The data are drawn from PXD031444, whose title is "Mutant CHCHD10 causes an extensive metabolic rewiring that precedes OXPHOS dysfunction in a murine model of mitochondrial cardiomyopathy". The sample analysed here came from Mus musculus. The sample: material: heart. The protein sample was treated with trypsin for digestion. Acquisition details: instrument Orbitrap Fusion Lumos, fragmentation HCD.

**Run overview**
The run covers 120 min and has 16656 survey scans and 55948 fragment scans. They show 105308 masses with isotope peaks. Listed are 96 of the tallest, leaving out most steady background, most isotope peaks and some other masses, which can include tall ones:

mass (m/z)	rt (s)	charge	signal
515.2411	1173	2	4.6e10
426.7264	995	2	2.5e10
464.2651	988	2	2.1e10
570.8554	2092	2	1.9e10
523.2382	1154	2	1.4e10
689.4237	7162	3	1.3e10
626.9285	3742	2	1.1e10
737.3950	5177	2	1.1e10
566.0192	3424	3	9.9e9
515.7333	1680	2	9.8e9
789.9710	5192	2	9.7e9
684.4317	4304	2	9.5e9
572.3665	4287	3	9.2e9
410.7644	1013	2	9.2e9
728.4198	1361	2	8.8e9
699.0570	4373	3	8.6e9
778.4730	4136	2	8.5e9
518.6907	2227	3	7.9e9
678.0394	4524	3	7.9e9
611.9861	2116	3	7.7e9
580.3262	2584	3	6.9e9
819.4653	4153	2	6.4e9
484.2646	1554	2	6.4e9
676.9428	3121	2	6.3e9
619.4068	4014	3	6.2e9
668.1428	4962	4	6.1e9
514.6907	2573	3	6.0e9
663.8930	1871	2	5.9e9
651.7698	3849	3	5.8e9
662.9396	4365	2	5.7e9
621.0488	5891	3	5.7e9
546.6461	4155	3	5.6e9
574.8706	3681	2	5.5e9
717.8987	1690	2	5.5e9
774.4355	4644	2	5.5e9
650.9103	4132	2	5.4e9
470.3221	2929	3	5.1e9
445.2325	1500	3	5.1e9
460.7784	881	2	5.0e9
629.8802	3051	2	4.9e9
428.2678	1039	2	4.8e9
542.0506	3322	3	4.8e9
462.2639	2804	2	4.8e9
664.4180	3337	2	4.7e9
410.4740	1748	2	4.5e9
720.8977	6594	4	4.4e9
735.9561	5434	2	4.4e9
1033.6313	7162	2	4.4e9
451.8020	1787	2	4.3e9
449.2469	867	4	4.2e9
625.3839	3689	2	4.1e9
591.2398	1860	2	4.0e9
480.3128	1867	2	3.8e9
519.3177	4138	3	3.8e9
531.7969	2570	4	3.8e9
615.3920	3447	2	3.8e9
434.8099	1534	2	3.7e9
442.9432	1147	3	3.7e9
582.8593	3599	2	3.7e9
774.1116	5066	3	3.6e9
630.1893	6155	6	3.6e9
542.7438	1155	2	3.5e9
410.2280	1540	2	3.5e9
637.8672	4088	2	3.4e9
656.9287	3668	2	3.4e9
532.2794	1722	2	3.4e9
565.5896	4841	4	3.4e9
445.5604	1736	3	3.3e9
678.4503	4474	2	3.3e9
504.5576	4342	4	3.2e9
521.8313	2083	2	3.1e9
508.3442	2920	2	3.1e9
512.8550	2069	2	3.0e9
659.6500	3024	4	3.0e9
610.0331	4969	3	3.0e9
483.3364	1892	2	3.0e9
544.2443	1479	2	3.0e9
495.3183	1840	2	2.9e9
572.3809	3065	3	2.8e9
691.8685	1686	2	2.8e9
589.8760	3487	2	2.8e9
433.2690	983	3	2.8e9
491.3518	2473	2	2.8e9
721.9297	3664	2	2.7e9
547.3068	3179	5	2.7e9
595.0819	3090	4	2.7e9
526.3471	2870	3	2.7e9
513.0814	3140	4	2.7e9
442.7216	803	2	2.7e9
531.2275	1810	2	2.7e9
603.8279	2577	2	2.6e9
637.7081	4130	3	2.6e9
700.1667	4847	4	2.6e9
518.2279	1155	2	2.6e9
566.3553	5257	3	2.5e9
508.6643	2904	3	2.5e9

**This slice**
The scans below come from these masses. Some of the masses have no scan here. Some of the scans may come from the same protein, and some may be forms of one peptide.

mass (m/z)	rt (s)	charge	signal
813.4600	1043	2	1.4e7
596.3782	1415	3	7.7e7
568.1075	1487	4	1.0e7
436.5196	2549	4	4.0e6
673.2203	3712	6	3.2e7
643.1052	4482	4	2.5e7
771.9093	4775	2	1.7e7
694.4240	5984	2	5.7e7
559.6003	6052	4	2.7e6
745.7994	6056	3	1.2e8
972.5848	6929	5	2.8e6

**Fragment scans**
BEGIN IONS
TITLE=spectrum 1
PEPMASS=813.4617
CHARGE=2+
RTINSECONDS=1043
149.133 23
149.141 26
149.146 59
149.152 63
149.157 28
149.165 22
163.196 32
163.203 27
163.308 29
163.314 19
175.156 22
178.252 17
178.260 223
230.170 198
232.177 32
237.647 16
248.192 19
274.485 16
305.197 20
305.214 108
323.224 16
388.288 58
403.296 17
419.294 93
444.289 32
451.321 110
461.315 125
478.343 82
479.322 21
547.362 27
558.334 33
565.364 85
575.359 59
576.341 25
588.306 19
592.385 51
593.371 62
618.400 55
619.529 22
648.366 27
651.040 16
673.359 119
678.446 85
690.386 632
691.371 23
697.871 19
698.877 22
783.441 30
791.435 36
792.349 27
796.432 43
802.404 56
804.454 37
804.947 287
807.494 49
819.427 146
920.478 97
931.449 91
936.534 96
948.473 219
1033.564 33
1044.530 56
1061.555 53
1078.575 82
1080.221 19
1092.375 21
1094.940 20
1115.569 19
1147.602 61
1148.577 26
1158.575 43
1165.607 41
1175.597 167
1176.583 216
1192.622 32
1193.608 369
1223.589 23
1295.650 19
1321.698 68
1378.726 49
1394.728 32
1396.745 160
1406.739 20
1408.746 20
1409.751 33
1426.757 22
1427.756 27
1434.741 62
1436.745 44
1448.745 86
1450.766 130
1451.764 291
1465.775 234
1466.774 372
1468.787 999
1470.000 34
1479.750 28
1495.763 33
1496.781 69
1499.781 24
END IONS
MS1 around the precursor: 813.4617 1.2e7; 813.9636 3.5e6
What each peak is: [(451.321, "y1"), (565.364, "y2"), (678.446, "y3"), (807.494, "y4"), (936.534, "y5"), (1165.607, "y7"), (461.315, "b1"), (575.359, "b2"), (690.386, "b3"), (819.427, "b4"), (948.473, "b5"), (1061.555, "b6"), (1175.597, "b7"), (588.306, "b7++"), (1147.602, "y7-H2O"), (1148.577, "y7-NH3"), (558.334, "b2-NH3"), (673.359, "b3-NH3"), (802.404, "b4-NH3"), (931.449, "b5-NH3"), (1044.530, "b6-NH3"), (1158.575, "b7-NH3"), (547.362, "a2"), (791.435, "a4"), (920.478, "a5"), (1033.564, "a6"), (804.454, "precursor-H2O++"), (804.947, "precursor-NH3++"), (305.214, "cleaved tag")]
Possible peptides:
1. [+304.2071]-RNDEELNK[+304.2071]: secure
Source protein: Histone H2AX (H2ax, P27661) (or a close relative)

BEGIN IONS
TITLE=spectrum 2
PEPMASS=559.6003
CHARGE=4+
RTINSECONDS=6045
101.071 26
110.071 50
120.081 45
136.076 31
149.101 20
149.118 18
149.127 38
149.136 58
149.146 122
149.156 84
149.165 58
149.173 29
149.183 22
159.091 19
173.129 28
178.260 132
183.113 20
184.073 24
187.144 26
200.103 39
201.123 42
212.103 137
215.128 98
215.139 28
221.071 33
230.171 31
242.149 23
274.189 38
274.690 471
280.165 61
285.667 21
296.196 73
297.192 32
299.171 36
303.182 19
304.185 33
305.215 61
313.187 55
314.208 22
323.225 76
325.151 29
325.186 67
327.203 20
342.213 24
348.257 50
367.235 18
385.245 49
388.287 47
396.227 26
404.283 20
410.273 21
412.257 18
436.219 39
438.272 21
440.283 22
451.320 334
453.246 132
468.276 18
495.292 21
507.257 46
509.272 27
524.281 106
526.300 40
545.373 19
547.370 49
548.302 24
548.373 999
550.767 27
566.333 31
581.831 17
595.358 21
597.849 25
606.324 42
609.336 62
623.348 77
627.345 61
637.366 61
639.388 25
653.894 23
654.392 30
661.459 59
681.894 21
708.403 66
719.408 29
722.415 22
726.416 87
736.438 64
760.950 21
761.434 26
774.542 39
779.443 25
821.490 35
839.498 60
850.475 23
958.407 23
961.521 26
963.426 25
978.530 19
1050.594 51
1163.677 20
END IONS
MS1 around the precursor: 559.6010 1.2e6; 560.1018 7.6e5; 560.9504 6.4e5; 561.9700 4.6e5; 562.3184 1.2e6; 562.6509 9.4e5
What each peak is: [(451.320, "y1"), (548.373, "y2"), (274.690, "y2++"), (661.459, "y3"), (774.542, "y4"), (201.123, "b2"), (314.208, "b3"), (385.245, "b4"), (627.345, "b7"), (726.416, "b8"), (839.498, "b9"), (1050.594, "b11"), (1163.677, "b12"), (183.113, "b2-H2O"), (296.196, "b3-H2O"), (367.235, "b4-H2O"), (495.292, "b5-H2O"), (609.336, "b7-H2O"), (708.403, "b8-H2O"), (821.490, "b9-H2O"), (173.129, "a2"), (187.144, "internal TI-CO"), (200.103, "internal AQ"), (212.103, "internal PN"), (215.139, "internal TI"), (242.149, "internal IQ"), (299.171, "internal QAV"), (313.187, "internal IAQ"), (325.186, "internal LPN"), (327.203, "internal GGVL"), (412.257, "internal IQAV"), (438.272, "internal LPNI"), (453.246, "internal PNIQ"), (524.281, "internal PNIQA"), (623.348, "internal PNIQAV"), (101.071, "imm(Q)"), (305.215, "cleaved tag")]
Possible peptides:
1. VTIAQGGVLPNIQAVLLPK[+304.2071]: secure
Source protein: Histone H2AX (H2ax, P27661) (or a close relative)

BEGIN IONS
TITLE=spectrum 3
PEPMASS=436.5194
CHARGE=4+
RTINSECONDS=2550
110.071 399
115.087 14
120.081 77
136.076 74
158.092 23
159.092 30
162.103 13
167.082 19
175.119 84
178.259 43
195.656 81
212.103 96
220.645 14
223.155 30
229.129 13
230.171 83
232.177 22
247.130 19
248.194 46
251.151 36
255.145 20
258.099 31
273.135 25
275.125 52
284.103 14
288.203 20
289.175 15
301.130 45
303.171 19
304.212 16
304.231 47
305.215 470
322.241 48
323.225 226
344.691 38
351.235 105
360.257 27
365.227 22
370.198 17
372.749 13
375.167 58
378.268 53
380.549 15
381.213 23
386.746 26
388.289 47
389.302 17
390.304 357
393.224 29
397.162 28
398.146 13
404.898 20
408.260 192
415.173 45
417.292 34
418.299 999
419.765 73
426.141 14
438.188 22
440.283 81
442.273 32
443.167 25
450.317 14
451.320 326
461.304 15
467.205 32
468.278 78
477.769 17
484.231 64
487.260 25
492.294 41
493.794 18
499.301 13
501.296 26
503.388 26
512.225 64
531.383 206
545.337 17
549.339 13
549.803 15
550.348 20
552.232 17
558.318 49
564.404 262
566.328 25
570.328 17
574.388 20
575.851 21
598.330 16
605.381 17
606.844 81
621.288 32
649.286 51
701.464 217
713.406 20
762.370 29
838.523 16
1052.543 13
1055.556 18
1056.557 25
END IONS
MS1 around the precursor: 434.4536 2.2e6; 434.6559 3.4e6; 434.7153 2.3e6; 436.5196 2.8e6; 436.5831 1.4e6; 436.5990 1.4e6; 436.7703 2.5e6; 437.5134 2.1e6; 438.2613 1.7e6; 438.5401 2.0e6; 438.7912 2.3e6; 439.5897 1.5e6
What each peak is: [(451.320, "y1"), (564.404, "y2"), (701.464, "y3"), (351.235, "y3++"), (838.523, "y4"), (419.765, "y4++"), (501.296, "y5++"), (558.318, "y6++"), (606.844, "y7++"), (404.898, "y7+++"), (418.299, "b1"), (531.383, "b2"), (549.803, "y6-NH3++"), (598.330, "y7-NH3++"), (390.304, "a1"), (503.388, "a2"), (212.103, "internal PN"), (223.155, "internal HL-CO"), (247.130, "internal HH-CO"), (251.151, "internal HL"), (273.135, "internal YH-CO"), (275.125, "internal HH"), (301.130, "internal YH"), (375.167, "internal PNY"), (415.173, "internal NYH"), (438.188, "internal YHH"), (512.225, "internal PNYH"), (552.232, "internal NYHH"), (649.286, "internal PNYHH"), (762.370, "internal PNYHHL"), (110.071, "imm(H)"), (136.076, "imm(Y)"), (305.215, "cleaved tag")]
Possible peptides:
1. [+304.2071]-ILPNYHHLK[+304.2071]: secure
Source protein: Dynactin subunit 6 (Dctn6, Q9WUB4)

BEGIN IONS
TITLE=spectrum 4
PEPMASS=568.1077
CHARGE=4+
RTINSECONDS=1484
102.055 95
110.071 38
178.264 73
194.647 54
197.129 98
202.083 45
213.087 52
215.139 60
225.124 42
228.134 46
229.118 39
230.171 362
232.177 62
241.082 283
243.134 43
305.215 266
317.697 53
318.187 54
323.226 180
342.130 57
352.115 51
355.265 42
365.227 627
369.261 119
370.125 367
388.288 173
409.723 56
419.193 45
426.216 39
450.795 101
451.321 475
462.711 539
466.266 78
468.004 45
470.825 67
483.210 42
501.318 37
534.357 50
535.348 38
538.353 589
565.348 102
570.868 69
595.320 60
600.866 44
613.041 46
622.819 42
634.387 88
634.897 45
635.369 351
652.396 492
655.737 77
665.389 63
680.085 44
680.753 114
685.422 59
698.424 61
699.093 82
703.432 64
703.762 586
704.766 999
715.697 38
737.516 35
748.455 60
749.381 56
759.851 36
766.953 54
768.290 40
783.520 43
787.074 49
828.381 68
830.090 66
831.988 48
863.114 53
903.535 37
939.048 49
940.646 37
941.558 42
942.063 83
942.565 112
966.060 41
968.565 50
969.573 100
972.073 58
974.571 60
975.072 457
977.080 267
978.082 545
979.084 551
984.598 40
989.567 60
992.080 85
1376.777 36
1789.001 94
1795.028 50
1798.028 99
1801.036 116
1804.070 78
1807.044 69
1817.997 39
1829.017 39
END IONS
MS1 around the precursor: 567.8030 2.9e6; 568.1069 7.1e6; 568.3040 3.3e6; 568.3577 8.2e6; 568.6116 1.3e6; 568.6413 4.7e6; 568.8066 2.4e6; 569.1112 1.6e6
What each peak is: [(451.321, "y1"), (940.646, "y3"), (470.825, "y3++"), (535.348, "y4++"), (570.868, "y5++"), (634.897, "y6++"), (685.422, "y7++"), (766.953, "y8++"), (737.516, "b1"), (369.261, "b1++"), (450.795, "b2++"), (501.318, "b3++"), (565.348, "b4++"), (600.866, "b5++"), (665.389, "b6++"), (984.598, "b3-NH3"), (102.055, "imm(E)"), (305.215, "cleaved tag")]
Possible peptides:
1. [+304.2071]-K[+304.2071]YTQAEGK[+304.2071]K[+304.2071]: probable
Source protein: Acylphosphatase-1 (Acyp1, P56376)

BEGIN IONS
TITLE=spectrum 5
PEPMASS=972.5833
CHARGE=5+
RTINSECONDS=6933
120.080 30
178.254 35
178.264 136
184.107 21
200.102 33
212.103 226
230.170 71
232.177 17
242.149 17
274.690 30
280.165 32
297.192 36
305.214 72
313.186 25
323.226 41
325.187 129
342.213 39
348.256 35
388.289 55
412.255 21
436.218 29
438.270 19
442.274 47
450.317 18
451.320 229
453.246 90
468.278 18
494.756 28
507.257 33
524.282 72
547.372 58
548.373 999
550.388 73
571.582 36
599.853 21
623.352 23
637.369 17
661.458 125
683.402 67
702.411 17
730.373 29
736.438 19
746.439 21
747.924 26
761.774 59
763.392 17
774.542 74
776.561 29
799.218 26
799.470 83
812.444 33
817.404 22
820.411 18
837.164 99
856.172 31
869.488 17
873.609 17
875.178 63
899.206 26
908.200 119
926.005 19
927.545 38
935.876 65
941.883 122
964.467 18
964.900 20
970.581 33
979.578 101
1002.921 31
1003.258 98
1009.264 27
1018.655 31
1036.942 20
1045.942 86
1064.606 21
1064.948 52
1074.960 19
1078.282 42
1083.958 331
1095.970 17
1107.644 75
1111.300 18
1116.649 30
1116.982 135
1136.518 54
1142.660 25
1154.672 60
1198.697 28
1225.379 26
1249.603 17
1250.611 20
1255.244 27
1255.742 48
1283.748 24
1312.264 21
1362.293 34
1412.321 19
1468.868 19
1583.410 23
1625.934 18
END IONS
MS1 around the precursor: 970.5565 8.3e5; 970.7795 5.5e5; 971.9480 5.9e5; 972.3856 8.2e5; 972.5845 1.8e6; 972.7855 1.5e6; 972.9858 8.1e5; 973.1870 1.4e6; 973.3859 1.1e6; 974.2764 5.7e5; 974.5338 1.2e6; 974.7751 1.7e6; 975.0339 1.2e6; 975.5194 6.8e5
What each peak is: [(451.320, "y1"), (548.373, "y2"), (274.690, "y2++"), (661.458, "y3"), (774.542, "y4"), (873.609, "y5"), (442.274, "b1"), (342.213, "b3++"), (683.402, "b9++"), (747.924, "b10++"), (812.444, "b11++"), (926.005, "b13++"), (761.774, "b14+++"), (1198.697, "b15++"), (799.470, "b15+++"), (1255.244, "b16++"), (837.164, "b16+++"), (1283.748, "b17++"), (856.172, "b17+++"), (1312.264, "b18++"), (875.178, "b18+++"), (908.200, "b19+++"), (1412.321, "b20++"), (941.883, "b20+++"), (1468.868, "b21++"), (979.578, "b21+++"), (1003.258, "b22+++"), (1045.942, "b23+++"), (1064.948, "b24+++"), (1083.958, "b25+++"), (1116.982, "b26+++"), (1154.672, "b27+++"), (184.107, "internal PN-CO"), (200.102, "internal AQ"), (212.103, "internal PN"), (242.149, "internal LQ"), (313.186, "internal QLA"), (325.187, "internal LPN"), (412.255, "internal IQAV"), (438.270, "internal LPNI"), (453.246, "internal PNIQ"), (524.282, "internal PNIQA"), (623.352, "internal PNIQAV"), (305.214, "cleaved tag"), (1255.742, "b16++ isotope")]
Possible peptides:
1. [+304.2071]-HLQLAIRNDEELNK[+304.2071]LLGGVTIAQGGVLPNIQAVLLPK[+304.2071] with an M+1 precursor: uncertain
2. [+304.2071]-HLQLAIRNDEELNK[+304.2071]LLGGVTIAQGGVLPN[+0.9840]IQAVLLPK[+304.2071]: outside chance
3. [+304.2071]-HLQLAIRNDEELNK[+304.2071]LLGGVTIAQ[+0.9840]GGVLPNIQAVLLPK[+304.2071]: outside chance
4. [+304.2071]-HLQLAIRNDEELNK[+304.2071]LLGGVTIAQGGVLPNIQ[+0.9840]AVLLPK[+304.2071]: outside chance
Source protein: Histone H2AX (H2ax, P27661)

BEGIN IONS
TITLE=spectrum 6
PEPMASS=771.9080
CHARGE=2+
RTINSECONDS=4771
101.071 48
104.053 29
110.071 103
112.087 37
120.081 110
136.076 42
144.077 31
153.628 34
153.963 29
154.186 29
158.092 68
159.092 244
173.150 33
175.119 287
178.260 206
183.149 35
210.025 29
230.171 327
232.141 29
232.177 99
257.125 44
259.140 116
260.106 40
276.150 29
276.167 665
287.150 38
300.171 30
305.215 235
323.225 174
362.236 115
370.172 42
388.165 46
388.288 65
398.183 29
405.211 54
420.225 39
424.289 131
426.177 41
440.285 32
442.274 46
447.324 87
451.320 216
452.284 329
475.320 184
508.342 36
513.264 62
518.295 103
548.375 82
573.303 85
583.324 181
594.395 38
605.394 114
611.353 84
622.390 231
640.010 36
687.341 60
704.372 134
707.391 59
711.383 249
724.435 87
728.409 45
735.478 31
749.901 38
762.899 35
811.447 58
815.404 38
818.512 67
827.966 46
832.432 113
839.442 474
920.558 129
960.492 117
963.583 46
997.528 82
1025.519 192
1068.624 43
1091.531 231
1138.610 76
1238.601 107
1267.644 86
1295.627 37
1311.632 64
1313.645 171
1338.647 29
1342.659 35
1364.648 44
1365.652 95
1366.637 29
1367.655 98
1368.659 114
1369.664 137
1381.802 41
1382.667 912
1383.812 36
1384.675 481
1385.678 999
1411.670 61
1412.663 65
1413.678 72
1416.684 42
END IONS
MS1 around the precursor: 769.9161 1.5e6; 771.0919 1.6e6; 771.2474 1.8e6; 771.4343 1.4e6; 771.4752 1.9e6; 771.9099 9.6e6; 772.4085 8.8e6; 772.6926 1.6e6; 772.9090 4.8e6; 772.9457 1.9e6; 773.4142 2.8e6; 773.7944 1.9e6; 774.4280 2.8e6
What each peak is: [(175.119, "y1"), (276.167, "y2"), (405.211, "y3"), (518.295, "y4"), (704.372, "y5"), (832.432, "y6"), (960.492, "y7"), (1091.531, "y8"), (452.284, "b1"), (583.324, "b2"), (711.383, "b3"), (839.442, "b4"), (1025.519, "b5"), (1138.610, "b6"), (1267.644, "b7"), (158.092, "y1-NH3"), (259.140, "y2-NH3"), (687.341, "y5-NH3"), (815.404, "y6-NH3"), (424.289, "a1"), (811.447, "a4"), (997.528, "a5"), (762.899, "precursor-H2O++"), (388.165, "internal MQQ"), (101.071, "imm(Q)"), (104.053, "imm(M)"), (112.087, "imm(R-NH3)"), (120.081, "imm(F)"), (159.092, "imm(W)"), (305.215, "cleaved tag")]
Possible peptides:
1. [+304.2071]-FMQQWLETR: secure
Source protein: Acylphosphatase-1 (Acyp1, P56376)
Likely co-fragmented peptide: [+304.2071]-GIFPVLC[+57.0215]K[+304.2071] (2+), giving y1 451.320, b2 475.320, y2 611.353, b3 622.390, y3 724.435, b5 818.512, y5 920.558

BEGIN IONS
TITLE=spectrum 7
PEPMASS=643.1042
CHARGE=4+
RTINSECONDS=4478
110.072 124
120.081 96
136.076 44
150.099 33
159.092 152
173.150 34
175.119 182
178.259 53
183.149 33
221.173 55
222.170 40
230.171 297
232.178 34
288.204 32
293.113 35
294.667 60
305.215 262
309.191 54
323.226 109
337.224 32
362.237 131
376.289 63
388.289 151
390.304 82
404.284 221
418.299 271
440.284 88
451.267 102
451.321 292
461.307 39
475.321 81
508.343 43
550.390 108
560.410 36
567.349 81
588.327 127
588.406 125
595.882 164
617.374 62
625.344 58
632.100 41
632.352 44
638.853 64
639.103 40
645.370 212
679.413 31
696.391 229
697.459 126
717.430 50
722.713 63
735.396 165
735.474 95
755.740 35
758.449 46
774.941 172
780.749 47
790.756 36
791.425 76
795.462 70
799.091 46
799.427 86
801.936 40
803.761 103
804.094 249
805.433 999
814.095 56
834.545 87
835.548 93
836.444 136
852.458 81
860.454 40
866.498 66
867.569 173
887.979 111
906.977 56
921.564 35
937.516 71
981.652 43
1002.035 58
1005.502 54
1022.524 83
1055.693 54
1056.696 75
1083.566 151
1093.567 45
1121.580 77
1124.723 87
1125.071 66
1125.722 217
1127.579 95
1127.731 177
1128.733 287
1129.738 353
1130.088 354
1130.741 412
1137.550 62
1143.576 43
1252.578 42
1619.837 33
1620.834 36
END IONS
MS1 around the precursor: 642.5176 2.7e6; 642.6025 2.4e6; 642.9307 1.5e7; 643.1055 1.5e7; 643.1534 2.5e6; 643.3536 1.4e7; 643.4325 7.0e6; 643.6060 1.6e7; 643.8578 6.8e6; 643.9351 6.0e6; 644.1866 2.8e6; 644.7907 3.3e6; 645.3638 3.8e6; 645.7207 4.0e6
What each peak is: -
Possible peptides: no reliable match
A peptide near this m/z would explain some peaks: [+304.2071]-GPWLK[+304.2071]QDDWTFHYLR (4+), giving y1 175.119, y2 288.204, y3 451.267, y4 588.327, b3 645.370, y5 735.396, b4 758.449, y6 836.444, y7 1022.524, y8 1137.550, y9 1252.578

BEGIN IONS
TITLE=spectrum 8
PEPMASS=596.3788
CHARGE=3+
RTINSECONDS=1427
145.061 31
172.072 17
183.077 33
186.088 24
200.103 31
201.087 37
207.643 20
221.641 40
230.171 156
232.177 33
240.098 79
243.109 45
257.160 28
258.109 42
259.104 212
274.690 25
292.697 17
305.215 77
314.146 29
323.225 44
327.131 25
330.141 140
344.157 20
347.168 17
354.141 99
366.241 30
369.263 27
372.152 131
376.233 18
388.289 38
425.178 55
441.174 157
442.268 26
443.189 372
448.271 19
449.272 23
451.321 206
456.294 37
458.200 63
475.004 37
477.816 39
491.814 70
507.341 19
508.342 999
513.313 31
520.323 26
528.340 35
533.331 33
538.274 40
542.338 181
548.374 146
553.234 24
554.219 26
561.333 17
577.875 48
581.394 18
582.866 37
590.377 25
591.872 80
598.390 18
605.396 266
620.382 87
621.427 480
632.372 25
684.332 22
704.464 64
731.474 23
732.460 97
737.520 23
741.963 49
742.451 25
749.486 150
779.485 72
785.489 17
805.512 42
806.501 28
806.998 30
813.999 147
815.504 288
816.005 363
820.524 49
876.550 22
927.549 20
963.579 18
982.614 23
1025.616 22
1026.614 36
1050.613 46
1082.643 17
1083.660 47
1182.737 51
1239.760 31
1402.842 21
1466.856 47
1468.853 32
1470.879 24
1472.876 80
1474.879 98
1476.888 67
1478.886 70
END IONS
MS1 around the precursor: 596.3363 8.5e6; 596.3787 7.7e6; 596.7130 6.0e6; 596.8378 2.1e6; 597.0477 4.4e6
What each peak is: [(451.321, "y1"), (548.374, "y2"), (274.690, "y2++"), (605.396, "y3"), (704.464, "y4"), (805.512, "y5"), (876.550, "y6"), (963.579, "y7"), (1050.613, "y8"), (737.520, "b1"), (369.263, "b1++"), (456.294, "b3++"), (982.614, "b4"), (491.814, "b4++"), (1083.660, "b5"), (542.338, "b5++"), (1182.737, "b6"), (591.872, "b6++"), (1239.760, "b7"), (620.382, "b7++"), (533.331, "b5-H2O++"), (582.866, "b6-H2O++"), (590.377, "precursor-H2O+++"), (305.215, "cleaved tag")]
Possible peptides:
1. [+304.2071]-K[+304.2071]SSATVGPK[+304.2071]: secure
Source protein: Histone H2AX (H2ax, P27661)

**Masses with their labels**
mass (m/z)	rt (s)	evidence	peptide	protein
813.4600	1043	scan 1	[+304.2071]-RNDEELNK[+304.2071]	H2ax (or a close relative)
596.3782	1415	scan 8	[+304.2071]-K[+304.2071]SSATVGPK[+304.2071]	H2ax
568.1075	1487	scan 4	[+304.2071]-K[+304.2071]YTQAEGK[+304.2071]K[+304.2071]	Acyp1
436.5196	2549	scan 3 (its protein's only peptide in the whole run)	[+304.2071]-ILPNYHHLK[+304.2071]	Dctn6 (rests on one peptide)
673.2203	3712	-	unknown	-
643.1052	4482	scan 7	unknown	-
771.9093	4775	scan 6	[+304.2071]-FMQQWLETR	Acyp1
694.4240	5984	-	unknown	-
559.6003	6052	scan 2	VTIAQGGVLPNIQAVLLPK[+304.2071]	H2ax (or a close relative)
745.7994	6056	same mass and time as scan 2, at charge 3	VTIAQGGVLPNIQAVLLPK[+304.2071]	H2ax (or a close relative)
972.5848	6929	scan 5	[+304.2071]-HLQLAIRNDEELNK[+304.2071]LLGGVTIAQGGVLPNIQAVLLPK[+304.2071] with an M+1 precursor (uncertain)	H2ax

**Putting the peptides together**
- Scans 1, 2, 5 and 8: 4 peptides of Histone H2AX (H2ax, P27661). These scans cover residues 83-128 of its 143 residues. 2 of the peptides could also come from a close relative.
- Scans 4 and 6: 2 peptides of Acylphosphatase-1 (Acyp1, P56376). These scans cover residues 25-33 and 61-69 of its 99 residues.